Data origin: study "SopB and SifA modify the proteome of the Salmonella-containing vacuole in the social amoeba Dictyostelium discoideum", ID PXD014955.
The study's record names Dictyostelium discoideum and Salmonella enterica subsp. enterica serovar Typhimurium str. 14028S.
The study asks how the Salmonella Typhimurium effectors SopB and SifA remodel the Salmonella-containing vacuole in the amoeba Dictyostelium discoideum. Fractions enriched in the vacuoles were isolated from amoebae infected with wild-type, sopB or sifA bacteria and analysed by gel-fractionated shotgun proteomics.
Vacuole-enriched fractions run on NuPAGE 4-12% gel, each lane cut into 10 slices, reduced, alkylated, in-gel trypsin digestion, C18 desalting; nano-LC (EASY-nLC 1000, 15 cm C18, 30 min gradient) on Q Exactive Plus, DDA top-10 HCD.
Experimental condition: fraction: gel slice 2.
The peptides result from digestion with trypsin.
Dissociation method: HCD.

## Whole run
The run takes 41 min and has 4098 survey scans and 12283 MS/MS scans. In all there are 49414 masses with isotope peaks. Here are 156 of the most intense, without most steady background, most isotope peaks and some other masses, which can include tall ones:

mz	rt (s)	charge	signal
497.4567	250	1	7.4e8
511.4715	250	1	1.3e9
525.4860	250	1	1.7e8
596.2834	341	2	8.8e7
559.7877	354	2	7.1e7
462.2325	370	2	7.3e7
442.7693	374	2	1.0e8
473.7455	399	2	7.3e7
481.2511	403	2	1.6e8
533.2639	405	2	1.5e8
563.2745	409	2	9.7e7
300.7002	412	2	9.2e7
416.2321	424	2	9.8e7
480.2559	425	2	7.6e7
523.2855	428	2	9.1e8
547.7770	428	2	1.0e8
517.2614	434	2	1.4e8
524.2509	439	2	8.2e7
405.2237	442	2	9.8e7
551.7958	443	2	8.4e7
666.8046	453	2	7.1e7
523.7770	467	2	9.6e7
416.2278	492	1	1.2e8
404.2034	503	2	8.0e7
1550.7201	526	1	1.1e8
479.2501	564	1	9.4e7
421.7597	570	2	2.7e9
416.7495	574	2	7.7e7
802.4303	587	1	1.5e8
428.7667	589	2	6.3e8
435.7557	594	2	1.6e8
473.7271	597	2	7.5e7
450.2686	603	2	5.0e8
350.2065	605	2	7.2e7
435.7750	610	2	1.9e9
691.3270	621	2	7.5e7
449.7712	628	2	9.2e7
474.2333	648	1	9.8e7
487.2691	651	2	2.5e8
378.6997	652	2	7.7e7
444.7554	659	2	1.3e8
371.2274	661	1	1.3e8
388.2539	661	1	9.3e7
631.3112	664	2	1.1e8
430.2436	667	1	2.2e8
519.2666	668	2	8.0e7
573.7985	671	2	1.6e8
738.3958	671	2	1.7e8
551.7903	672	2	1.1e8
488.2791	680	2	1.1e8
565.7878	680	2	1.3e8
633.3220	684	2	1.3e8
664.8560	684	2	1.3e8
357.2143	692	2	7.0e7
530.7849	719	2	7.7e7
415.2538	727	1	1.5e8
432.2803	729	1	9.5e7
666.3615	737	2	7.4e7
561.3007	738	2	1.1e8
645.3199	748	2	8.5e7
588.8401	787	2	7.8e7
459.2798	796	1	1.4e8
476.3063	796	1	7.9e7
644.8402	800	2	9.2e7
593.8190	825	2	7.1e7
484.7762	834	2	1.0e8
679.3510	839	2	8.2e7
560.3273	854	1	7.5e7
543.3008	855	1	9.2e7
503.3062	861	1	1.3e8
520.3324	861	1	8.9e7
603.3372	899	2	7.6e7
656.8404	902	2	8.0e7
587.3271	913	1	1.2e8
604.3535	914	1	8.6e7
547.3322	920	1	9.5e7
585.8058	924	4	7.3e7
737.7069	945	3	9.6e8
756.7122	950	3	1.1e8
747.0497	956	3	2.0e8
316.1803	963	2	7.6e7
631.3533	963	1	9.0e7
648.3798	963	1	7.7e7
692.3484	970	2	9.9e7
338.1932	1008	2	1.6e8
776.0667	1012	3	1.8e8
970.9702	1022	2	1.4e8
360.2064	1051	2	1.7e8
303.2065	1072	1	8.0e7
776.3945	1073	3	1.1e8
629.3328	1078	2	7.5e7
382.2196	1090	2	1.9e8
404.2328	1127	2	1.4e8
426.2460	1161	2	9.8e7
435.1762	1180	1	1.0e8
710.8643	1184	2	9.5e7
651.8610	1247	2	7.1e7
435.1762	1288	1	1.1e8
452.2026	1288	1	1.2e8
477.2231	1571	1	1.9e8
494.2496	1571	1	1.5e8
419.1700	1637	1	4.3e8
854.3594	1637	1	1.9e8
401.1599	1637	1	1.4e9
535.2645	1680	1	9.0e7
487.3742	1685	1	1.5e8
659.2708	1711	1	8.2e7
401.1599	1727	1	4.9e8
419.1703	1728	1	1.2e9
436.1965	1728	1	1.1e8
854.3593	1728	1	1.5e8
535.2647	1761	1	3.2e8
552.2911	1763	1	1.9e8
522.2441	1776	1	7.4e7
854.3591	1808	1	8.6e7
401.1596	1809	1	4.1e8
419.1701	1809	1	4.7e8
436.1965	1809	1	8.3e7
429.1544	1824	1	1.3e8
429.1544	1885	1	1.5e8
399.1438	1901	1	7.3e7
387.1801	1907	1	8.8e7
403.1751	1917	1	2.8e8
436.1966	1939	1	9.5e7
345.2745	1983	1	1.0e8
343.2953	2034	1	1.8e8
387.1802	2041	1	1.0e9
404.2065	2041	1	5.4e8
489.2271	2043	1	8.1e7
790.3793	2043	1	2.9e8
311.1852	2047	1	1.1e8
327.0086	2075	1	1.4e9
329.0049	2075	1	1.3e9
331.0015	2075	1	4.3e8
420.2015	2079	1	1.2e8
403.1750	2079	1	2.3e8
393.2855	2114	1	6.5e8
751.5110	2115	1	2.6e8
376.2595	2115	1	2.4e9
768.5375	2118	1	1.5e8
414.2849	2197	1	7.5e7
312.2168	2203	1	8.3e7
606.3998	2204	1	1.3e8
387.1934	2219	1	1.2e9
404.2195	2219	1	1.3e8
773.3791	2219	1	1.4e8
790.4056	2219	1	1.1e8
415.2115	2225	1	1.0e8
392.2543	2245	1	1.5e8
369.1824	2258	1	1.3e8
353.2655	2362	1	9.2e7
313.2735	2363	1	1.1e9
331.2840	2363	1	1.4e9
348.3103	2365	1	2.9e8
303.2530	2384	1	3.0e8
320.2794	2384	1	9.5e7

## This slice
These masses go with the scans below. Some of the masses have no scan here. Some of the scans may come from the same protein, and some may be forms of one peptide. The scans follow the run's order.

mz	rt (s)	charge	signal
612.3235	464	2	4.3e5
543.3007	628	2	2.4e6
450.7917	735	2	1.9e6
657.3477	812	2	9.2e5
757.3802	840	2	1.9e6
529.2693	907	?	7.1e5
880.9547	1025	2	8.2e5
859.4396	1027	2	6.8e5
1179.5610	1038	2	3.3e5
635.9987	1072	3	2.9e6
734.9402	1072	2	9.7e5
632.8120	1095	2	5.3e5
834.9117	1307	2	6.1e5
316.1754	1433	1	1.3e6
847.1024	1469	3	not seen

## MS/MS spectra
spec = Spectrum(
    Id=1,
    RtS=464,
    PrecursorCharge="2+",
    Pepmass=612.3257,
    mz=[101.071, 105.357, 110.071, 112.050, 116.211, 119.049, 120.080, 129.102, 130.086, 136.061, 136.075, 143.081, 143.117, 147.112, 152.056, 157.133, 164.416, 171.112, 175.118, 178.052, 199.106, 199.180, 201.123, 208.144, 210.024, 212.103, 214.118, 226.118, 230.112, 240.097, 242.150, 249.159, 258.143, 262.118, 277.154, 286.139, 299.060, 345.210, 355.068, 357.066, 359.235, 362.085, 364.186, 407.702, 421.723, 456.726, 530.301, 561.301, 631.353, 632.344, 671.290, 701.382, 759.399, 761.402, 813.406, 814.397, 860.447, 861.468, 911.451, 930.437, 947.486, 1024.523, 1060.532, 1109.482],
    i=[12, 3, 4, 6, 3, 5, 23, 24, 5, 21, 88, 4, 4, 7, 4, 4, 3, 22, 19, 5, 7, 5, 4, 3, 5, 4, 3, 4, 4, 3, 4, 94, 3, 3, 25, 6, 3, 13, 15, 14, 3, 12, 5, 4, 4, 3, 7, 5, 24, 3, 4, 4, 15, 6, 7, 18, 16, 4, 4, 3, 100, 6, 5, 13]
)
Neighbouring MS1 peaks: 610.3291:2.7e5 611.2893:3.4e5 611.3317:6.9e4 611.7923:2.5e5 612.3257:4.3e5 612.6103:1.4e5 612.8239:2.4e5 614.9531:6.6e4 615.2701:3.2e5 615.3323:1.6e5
Matched peaks:
* 175.118 = y1
* 359.235 = y3
* 530.301 = y5
* 631.353 = y6
* 759.399 = y7
* 860.447 = y8
* 947.486 = y9
* 277.154 = b2
* 364.186 = b3
* 421.723 = y8-H2O²⁺
* 249.159 = a2
* 201.123 = internal-IS
* 212.103 = internal-TQ-H2O
* 230.112 = internal-TQ
* 101.071 = immonium Q
* 136.075 = immonium Y
Hits:
* YISTQTGNALR, probable
Source protein: Activating signal cointegrator 1 complex subunit 3-like (ascc3l, Q55CI8)

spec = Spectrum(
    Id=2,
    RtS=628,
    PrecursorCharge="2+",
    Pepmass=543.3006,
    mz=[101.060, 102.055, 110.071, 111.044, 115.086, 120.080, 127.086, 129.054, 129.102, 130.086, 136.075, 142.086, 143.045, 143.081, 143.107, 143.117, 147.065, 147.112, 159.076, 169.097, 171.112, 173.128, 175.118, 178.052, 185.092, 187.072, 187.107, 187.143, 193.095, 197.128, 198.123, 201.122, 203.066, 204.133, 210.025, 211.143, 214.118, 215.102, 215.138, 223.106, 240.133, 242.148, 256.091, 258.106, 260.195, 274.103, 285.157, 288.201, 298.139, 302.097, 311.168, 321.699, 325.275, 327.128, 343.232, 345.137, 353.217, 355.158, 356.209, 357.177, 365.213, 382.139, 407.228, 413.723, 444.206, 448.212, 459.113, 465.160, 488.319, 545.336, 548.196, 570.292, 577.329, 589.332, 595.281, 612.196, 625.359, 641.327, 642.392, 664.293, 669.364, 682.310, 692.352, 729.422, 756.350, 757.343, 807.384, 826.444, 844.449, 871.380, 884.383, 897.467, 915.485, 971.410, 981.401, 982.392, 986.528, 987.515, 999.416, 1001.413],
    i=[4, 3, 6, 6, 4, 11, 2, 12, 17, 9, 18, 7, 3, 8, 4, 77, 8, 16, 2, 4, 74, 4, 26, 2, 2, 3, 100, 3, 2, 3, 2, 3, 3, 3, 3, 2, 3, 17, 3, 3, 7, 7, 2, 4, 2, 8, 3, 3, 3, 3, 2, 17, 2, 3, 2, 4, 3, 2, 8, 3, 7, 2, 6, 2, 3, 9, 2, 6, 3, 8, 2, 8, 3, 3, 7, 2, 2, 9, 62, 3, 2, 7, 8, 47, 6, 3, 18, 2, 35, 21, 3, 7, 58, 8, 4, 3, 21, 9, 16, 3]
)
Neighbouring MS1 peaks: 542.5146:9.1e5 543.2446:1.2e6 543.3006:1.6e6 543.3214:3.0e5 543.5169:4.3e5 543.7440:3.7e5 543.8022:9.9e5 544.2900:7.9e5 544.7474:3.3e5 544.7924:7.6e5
Matched peaks:
* 175.118 = y1
* 288.201 = y2
* 488.319 = y4
* 545.336 = y5
* 642.392 = y6
* 321.699 = y6²⁺
* 729.422 = y7
* 365.213 = y7²⁺
* 844.449 = y8
* 915.485 = y9
* 986.528 = y10
* 171.112 = b2
* 242.148 = b3
* 357.177 = b4
* 444.206 = b5
* 625.359 = y6-NH3
* 356.209 = y7-H2O²⁺
* 826.444 = y8-H2O
* 413.723 = y8-H2O²⁺
* 897.467 = y9-H2O
* 143.117 = a2
* 115.086 = internal-AA-CO
* 143.081 = internal-AA
* 159.076 = internal-AD-CO
* 173.128 = internal-SI-CO
* 185.092 = internal-SP
* 187.072 = internal-AD
* 201.122 = internal-SI
* 203.066 = internal-DS
* 256.091 = internal-ADS-H2O
* 258.106 = internal-AAD
* 274.103 = internal-ADS
* 345.137 = internal-AADS
Hits:
* VAADSPGSILR, confident
Source protein: Clathrin heavy chain (chcA, P25870)

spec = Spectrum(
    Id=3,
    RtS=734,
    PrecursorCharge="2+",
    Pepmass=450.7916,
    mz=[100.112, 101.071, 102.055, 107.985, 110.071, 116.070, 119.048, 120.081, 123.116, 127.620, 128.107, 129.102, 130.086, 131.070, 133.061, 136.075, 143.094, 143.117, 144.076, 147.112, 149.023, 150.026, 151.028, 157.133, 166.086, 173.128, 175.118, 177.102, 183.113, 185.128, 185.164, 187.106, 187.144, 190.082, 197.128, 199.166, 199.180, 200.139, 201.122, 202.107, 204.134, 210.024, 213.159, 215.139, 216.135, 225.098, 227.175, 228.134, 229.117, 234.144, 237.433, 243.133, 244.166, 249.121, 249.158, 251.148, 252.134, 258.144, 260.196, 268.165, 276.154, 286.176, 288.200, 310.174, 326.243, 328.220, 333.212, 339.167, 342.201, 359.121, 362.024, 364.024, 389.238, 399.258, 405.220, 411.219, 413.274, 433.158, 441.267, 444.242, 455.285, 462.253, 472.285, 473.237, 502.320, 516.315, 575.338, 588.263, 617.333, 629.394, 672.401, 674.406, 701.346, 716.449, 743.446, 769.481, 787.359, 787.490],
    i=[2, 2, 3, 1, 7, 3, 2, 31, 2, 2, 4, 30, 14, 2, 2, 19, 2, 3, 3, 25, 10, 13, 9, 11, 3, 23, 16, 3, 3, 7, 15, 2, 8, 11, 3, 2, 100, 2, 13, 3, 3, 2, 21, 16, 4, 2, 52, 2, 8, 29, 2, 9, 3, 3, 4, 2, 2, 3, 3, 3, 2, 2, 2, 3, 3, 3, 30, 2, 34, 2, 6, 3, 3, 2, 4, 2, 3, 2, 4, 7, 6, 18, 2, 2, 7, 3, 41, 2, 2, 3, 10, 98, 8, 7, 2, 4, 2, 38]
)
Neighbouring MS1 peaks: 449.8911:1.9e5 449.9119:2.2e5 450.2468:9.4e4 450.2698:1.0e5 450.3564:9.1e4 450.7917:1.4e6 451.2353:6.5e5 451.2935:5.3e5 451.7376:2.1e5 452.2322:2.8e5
Matched peaks:
* 147.112 = y1
* 234.144 = y2
* 333.212 = y3
* 462.253 = y4
* 575.338 = y5
* 674.406 = y6
* 787.490 = y7
* 227.175 = b2
* 326.243 = b3
* 129.102 = y1-H2O
* 130.086 = y1-NH3
* 216.135 = y2-H2O
* 444.242 = y4-H2O
* 769.481 = y7-H2O
* 199.180 = a2
* 185.164 = internal-LV-CO
* 187.106 = internal-VS
* 201.122 = internal-EV-CO
* 213.159 = internal-LV
* 215.139 = internal-LE-CO
* 229.117 = internal-EV
* 243.133 = internal-LE
* 342.201 = internal-VLE
* 441.267 = internal-VLEV
* 455.285 = internal-LVLE
* 102.055 = immonium E
Hits:
* ILVLEVSK, confident
Source protein: Clathrin heavy chain (chcA, P25870)

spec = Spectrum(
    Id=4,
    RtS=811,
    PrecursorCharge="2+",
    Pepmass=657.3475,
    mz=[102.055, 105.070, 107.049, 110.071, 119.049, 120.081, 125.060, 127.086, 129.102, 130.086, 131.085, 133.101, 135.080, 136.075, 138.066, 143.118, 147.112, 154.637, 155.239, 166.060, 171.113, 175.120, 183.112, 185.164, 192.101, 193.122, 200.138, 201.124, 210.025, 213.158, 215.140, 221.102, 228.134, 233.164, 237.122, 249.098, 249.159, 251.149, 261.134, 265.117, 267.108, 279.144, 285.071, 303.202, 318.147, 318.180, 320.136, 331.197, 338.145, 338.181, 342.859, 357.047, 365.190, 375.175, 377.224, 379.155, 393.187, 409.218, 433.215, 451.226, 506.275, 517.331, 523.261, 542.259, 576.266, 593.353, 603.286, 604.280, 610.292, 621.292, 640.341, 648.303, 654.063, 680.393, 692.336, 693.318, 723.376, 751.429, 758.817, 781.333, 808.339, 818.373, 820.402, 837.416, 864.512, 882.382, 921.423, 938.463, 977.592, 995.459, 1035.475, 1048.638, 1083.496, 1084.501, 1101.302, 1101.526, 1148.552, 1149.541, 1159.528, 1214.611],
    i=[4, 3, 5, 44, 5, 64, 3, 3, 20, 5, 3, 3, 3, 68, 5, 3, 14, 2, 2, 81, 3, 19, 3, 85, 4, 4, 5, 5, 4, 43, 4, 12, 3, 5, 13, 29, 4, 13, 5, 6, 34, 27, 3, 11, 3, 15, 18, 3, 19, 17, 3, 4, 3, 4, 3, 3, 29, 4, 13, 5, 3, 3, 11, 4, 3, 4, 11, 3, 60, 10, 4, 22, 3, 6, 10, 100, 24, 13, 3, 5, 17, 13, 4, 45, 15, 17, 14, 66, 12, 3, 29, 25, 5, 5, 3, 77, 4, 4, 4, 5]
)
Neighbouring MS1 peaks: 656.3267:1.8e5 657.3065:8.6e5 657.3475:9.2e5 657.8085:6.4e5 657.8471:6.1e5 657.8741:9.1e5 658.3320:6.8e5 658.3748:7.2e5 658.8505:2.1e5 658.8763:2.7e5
Matched peaks:
* 175.120 = y1
* 409.218 = y3
* 523.261 = y4
* 610.292 = y5
* 723.376 = y6
* 837.416 = y7
* 938.463 = y8
* 1101.526 = y9
* 1214.611 = y10
* 213.158 = b2
* 1084.501 = y9-NH3
* 542.259 = y9-H2O²⁺
* 185.164 = a2
* 120.081 = immonium F
* 136.075 = immonium Y
Hits:
* VLYTNISNFSR, confident
Source protein: Clathrin heavy chain (chcA, P25870)
Apparently also in the isolation window: EHALLAYTLGVK [z=2] - y1 147.112, b2 267.108, y3 303.202, b3 338.145, b4 451.226, y5 517.331, y6 680.393, y7 751.429, y8 864.512, y9 977.592, y10 1048.638

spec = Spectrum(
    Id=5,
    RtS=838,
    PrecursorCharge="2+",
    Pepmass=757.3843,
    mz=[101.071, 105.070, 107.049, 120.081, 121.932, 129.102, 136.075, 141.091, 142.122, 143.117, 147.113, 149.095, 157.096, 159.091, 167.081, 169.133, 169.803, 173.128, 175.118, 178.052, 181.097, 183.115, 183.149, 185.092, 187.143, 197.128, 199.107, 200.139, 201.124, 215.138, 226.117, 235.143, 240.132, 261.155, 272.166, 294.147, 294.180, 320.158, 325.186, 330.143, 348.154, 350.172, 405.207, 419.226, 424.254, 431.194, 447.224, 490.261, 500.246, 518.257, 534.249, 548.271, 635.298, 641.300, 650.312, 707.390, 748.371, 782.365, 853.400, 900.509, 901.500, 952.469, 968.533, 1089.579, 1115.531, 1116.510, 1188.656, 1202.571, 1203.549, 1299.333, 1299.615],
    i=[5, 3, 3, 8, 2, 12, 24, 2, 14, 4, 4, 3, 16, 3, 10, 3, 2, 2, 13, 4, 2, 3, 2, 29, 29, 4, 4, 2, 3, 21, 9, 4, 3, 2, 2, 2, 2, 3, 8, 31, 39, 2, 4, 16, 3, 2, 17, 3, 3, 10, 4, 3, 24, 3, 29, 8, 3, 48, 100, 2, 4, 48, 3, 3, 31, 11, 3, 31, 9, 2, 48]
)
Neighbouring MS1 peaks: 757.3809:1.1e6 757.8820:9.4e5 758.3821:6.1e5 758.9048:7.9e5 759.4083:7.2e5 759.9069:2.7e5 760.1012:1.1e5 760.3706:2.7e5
Matched peaks:
* 175.118 = y1
* 405.207 = y3
* 534.249 = y4
* 635.298 = y5
* 782.365 = y6
* 853.400 = y7
* 952.469 = y8
* 1115.531 = y9
* 1202.571 = y10
* 1299.615 = y11
* 650.312 = y11²⁺
* 215.138 = b2
* 641.300 = y11-H2O²⁺
* 197.128 = b2-H2O
* 294.180 = b3-H2O
* 187.143 = a2
* 748.371 = p-H2O²⁺
* 157.096 = internal-PS-CO
* 167.081 = internal-PS-H2O
* 181.097 = internal-TP-H2O
* 185.092 = internal-PS
* 199.107 = internal-TP
* 320.158 = internal-AFT
* 330.143 = internal-PSY-H2O
* 348.154 = internal-PSY
* 350.172 = internal-SYV
* 419.226 = internal-VAFT
* 447.224 = internal-PSYV
* 518.257 = internal-PSYVA
* 120.081 = immonium F
* 136.075 = immonium Y
Hits:
* ITPSYVAFTETER, probable
Source protein: Luminal-binding protein 2 (bip2, Q8T869)

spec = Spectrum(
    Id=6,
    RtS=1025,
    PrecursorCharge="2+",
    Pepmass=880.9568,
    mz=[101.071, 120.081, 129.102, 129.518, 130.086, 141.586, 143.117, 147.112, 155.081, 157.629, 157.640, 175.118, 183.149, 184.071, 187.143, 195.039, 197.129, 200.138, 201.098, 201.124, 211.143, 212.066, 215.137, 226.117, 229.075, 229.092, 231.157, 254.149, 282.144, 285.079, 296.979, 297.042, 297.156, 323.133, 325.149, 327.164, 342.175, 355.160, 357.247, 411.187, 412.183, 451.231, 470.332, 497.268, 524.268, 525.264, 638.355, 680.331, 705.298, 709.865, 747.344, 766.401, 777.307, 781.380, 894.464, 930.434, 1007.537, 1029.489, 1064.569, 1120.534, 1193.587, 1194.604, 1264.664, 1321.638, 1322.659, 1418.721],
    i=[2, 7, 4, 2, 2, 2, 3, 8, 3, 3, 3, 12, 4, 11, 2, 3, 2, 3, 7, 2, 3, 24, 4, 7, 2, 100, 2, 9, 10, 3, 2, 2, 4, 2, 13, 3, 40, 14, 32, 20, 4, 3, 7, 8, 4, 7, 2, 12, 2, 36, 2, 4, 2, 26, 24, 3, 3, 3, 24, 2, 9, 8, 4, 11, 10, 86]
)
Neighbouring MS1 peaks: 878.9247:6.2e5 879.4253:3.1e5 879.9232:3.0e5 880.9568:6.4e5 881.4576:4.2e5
Matched peaks:
* 175.118 = y1
* 451.231 = y3
* 680.331 = y5
* 781.380 = y6
* 894.464 = y7
* 1064.569 = y9
* 1418.721 = y13
* 709.865 = y13²⁺
* 766.401 = y14²⁺
* 229.092 = b2
* 342.175 = b3
* 212.066 = b2-NH3
* 325.149 = b3-NH3
* 201.098 = a2
* 155.081 = internal-PG
* 183.149 = internal-LP-CO
* 187.143 = internal-LT-CO
* 197.129 = internal-LT-H2O
* 211.143 = internal-LP
* 215.137 = internal-LT
* 226.117 = internal-PGA
* 355.160 = internal-PGAE
* 412.183 = internal-PGAEG
* 525.264 = internal-PGAEGL
* 101.071 = immonium Q
* 120.081 = immonium F
Hits:
* NNLPGAEGLLTTQFER via the M+1 peak, confident
Source protein: Clathrin heavy chain (chcA, P25870)

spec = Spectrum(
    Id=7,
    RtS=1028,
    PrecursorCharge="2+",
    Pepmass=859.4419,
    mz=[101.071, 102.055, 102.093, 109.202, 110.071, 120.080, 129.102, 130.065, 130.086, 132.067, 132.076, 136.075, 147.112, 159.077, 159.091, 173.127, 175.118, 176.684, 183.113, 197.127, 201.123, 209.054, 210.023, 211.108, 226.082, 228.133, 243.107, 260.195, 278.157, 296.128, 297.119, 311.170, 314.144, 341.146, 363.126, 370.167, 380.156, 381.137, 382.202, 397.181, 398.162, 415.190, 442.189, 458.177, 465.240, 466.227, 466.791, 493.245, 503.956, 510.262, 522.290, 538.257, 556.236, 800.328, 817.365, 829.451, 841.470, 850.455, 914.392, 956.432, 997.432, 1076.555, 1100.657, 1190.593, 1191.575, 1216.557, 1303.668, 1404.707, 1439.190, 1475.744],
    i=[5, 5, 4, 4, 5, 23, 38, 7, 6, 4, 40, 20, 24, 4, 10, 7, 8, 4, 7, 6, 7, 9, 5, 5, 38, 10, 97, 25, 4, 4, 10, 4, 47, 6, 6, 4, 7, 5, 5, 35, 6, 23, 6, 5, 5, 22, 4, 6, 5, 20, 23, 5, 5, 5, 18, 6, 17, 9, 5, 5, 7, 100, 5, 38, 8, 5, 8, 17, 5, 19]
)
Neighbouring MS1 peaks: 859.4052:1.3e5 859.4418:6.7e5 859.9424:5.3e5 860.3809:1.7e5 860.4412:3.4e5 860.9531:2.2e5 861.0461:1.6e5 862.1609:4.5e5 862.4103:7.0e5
Matched peaks:
* 147.112 = y1
* 260.195 = y2
* 522.290 = y4
* 850.455 = y7
* 1076.555 = y9
* 1190.593 = y10
* 1303.668 = y11
* 243.107 = b2
* 314.144 = b3
* 415.190 = b4
* 129.102 = y1-H2O
* 130.086 = y1-NH3
* 226.082 = b2-NH3
* 297.119 = b3-NH3
* 397.181 = b4-H2O
* 398.162 = b4-NH3
* 510.262 = b5-H2O
* 228.133 = internal-LN
* 341.146 = internal-NPE
* 442.189 = internal-PENT
* 101.071 = immonium Q
* 102.055 = immonium E
* 120.080 = immonium F
Hits:
* NQATLNPENTIFDIK, confident
Source protein: Luminal-binding protein 2 (bip2, Q8T869)

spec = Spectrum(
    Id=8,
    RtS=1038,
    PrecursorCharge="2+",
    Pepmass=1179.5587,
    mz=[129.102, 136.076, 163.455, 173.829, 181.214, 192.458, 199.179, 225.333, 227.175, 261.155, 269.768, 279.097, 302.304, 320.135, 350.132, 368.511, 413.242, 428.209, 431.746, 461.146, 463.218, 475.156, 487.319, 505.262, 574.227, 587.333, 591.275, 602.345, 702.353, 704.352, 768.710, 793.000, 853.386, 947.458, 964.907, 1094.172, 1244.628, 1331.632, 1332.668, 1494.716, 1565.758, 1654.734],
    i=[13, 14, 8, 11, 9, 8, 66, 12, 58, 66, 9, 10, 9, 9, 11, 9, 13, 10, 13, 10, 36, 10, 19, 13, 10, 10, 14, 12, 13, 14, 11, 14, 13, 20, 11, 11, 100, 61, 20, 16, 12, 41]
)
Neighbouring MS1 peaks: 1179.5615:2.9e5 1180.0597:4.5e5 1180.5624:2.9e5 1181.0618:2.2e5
Matched peaks:
* 261.155 = y2
* 487.319 = y4
* 602.345 = y5
* 947.458 = y8
* 1244.628 = y11
* 1331.632 = y12
* 1494.716 = y13
* 1654.734 = y14
* 227.175 = b2
* 505.262 = b4
* 704.352 = b7
* 129.102 = y1-H2O
* 199.179 = a2
* 279.097 = internal-YD
* 350.132 = internal-YDA
* 461.146 = internal-SEED
* 136.076 = immonium Y
Hits:
* IIYDAGAC[+57.0215]YSPSISEEDLINK, probable
Source protein: Large ribosomal subunit protein uL10 (rplp0, P22685)

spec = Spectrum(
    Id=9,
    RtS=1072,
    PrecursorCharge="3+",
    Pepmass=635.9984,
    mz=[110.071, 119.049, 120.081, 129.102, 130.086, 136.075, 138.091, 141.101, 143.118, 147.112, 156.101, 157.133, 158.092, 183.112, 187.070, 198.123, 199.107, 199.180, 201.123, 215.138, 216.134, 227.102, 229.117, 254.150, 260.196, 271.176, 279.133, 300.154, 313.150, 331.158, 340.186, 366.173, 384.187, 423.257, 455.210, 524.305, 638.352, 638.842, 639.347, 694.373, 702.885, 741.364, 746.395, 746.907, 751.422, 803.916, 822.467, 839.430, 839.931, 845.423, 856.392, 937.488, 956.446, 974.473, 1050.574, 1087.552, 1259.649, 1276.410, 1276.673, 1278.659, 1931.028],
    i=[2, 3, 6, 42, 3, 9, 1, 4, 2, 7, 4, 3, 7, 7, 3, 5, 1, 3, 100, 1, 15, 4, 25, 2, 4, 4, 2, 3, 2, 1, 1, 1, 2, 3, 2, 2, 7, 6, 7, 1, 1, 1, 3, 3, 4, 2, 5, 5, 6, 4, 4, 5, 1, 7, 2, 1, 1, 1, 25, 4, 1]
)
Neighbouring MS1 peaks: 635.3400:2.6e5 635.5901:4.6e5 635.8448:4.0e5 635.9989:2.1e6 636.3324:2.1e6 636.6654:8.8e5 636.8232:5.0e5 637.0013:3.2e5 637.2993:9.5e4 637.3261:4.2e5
Matched peaks:
* 147.112 = y1
* 260.196 = y2
* 423.257 = y3
* 524.305 = y4
* 638.352 = y5
* 751.422 = y6
* 822.467 = y7
* 937.488 = y8
* 1050.574 = y9
* 1276.673 = y11
* 638.842 = y11²⁺
* 702.885 = y12²⁺
* 746.395 = y13²⁺
* 803.916 = y14²⁺
* 839.430 = y15²⁺
* 229.117 = b2
* 300.154 = b3
* 856.392 = b8
* 129.102 = y1-H2O
* 130.086 = y1-NH3
* 1259.649 = y11-NH3
* 694.373 = y12-NH3²⁺
* 201.123 = a2
* 187.070 = internal-AD
* 198.123 = internal-SK-H2O
* 199.107 = internal-PE-CO
* 216.134 = internal-SK
* 227.102 = internal-PE
* 313.150 = internal-DSK-H2O
* 331.158 = internal-DSK
* 340.186 = internal-PEL
* 455.210 = internal-PELD
* 136.075 = immonium Y
* 639.347 = y11²⁺ iso1
* 839.931 = y15²⁺ iso1
Hits:
* DLADSKPELDALNTYLK, confident
Source protein: Large ribosomal subunit protein uL10 (rplp0, P22685)

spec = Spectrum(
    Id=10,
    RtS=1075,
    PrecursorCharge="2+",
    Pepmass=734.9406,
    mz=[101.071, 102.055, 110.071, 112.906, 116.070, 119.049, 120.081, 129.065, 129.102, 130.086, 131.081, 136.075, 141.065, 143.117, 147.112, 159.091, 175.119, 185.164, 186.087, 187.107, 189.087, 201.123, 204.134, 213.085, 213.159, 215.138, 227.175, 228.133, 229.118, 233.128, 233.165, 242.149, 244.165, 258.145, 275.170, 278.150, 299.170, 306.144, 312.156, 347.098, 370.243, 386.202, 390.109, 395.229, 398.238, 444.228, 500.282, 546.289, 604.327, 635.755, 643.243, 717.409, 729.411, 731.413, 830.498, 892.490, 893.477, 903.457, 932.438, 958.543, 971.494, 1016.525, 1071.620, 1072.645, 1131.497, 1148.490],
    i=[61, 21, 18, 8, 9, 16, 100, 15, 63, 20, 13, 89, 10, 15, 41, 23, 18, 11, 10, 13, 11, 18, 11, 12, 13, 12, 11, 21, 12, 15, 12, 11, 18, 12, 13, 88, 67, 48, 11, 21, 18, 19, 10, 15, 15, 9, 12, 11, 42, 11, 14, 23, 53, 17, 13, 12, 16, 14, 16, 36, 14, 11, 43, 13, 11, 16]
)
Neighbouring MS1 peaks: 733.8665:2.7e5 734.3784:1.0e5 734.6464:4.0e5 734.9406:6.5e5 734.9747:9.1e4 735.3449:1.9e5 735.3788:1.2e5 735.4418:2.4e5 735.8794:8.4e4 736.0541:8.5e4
Matched peaks:
* 147.112 = y1
* 275.170 = y2
* 604.327 = y5
* 717.409 = y6
* 830.498 = y7
* 958.543 = y8
* 1071.620 = y9
* 299.170 = b3
* 398.238 = b4
* 129.102 = y1-H2O
* 130.086 = y1-NH3
* 258.145 = y2-NH3
* 386.202 = y3-H2O
* 143.117 = a2
* 370.243 = a4
* 101.071 = immonium Q
* 102.055 = immonium E
Hits:
* IGQVLQLISIEQK, confident
Source protein: Clathrin heavy chain (chcA, P25870)

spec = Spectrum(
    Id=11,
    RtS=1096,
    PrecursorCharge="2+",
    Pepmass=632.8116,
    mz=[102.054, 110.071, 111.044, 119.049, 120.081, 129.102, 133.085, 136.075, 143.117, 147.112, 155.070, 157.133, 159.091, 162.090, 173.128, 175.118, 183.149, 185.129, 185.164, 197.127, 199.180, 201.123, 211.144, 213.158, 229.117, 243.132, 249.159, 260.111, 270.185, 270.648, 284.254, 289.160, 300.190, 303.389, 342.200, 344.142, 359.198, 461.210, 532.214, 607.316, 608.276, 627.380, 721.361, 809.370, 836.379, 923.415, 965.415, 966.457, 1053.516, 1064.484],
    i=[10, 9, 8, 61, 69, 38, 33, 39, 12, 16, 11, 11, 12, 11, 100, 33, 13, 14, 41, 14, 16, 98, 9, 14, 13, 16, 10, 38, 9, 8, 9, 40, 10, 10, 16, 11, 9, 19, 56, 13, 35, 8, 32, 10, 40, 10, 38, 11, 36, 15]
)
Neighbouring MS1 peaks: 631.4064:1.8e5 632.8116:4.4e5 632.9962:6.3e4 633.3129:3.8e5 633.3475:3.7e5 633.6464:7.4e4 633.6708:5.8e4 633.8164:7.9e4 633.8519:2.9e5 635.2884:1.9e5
Matched peaks:
* 175.118 = y1
* 289.160 = y2
* 461.210 = y4
* 608.276 = y5
* 721.361 = y6
* 836.379 = y7
* 965.415 = y8
* 1064.484 = y9
* 201.123 = b2
* 300.190 = b3
* 173.128 = a2
* 185.164 = internal-LV-CO
* 213.158 = internal-LV
* 229.117 = internal-VE
* 342.200 = internal-LVE
* 344.142 = internal-VED
* 102.054 = immonium E
* 120.081 = immonium F
Hits:
* SLVEDLFGDNR, confident
Source protein: Activating signal cointegrator 1 complex subunit 3-like (ascc3l, Q55CI8)

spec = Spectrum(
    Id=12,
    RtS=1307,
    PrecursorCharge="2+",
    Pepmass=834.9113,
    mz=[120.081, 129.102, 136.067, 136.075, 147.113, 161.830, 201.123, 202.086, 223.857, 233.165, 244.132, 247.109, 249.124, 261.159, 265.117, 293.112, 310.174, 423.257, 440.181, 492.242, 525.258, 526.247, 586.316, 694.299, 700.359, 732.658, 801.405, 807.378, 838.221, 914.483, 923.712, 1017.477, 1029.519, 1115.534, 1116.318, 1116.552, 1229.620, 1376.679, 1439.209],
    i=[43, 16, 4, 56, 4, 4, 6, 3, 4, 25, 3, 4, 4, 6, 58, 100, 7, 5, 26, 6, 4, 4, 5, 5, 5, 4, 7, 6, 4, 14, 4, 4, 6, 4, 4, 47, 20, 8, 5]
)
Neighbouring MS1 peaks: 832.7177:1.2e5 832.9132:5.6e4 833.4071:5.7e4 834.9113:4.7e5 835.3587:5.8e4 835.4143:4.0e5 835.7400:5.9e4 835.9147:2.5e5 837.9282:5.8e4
Matched peaks:
* 147.113 = y1
* 310.174 = y2
* 423.257 = y3
* 586.316 = y4
* 700.359 = y5
* 801.405 = y6
* 914.483 = y7
* 1029.519 = y8
* 1116.552 = y9
* 1229.620 = y10
* 1376.679 = y11
* 293.112 = b2
* 440.181 = b3
* 129.102 = y1-H2O
* 265.117 = a2
* 201.123 = internal-IS
* 233.165 = internal-FI-CO
* 261.159 = internal-FI
* 492.242 = internal-LTNY
* 120.081 = immonium F
* 136.075 = immonium Y
Hits:
* YEFISDLTNYLYK, confident
Source protein: Clathrin heavy chain (chcA, P25870)

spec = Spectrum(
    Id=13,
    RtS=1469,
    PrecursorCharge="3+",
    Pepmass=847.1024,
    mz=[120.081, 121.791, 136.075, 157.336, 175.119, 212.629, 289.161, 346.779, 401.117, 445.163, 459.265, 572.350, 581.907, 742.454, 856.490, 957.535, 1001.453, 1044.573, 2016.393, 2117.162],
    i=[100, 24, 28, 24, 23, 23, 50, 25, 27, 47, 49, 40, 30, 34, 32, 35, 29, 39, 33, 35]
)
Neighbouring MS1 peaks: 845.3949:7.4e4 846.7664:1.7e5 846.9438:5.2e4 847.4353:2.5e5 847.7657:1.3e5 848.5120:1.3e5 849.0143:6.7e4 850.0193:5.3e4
Matched peaks:
* 175.119 = y1
* 289.161 = y2
* 459.265 = y4
* 572.350 = y5
* 742.454 = y7
* 856.490 = y8
* 957.535 = y9
* 1044.573 = y10
* 445.163 = internal-SNEN
* 120.081 = immonium F
Hits:
* ISNENIFVTAFEESTNGIIAVNR via the M+1 peak, probable
Source protein: Clathrin heavy chain (chcA, P25870)

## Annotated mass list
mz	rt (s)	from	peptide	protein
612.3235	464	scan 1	YISTQTGNALR	ascc3l
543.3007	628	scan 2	VAADSPGSILR	chcA
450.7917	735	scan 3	ILVLEVSK	chcA
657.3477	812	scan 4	VLYTNISNFSR	chcA
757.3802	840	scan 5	ITPSYVAFTETER	bip2
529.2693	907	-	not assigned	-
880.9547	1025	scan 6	NNLPGAEGLLTTQFER via the M+1 peak	chcA
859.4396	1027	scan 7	NQATLNPENTIFDIK	bip2
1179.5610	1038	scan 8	IIYDAGAC[+57.0215]YSPSISEEDLINK	rplp0
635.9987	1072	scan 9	DLADSKPELDALNTYLK	rplp0
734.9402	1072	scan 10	IGQVLQLISIEQK	chcA
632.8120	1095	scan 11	SLVEDLFGDNR	ascc3l
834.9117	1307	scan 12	YEFISDLTNYLYK	chcA
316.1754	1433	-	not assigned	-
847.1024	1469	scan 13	ISNENIFVTAFEESTNGIIAVNR via the M+1 peak	chcA

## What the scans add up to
- Scans 1 and 11: 2 peptides of Activating signal cointegrator 1 complex subunit 3-like (ascc3l, Q55CI8). These scans cover residues 865-875 and 1548-1558 of its 2237 residues.
- Scans 2, 3, 4, 6, 10, 12 and 13: 7 peptides of Clathrin heavy chain (chcA, P25870). These scans cover residues 84-96, 228-235, 297-319, 354-369, 382-392, 782-794 and 1217-1227 of its 1694 residues.
- Scans 5 and 7: 2 peptides of Luminal-binding protein 2 (bip2, Q8T869). These scans cover residues 65-77 and 85-99 of its 658 residues.
- Scans 8 and 9: 2 peptides of Large ribosomal subunit protein uL10 (rplp0, P22685). These scans cover residues 66-82 and 190-210 of its 305 residues.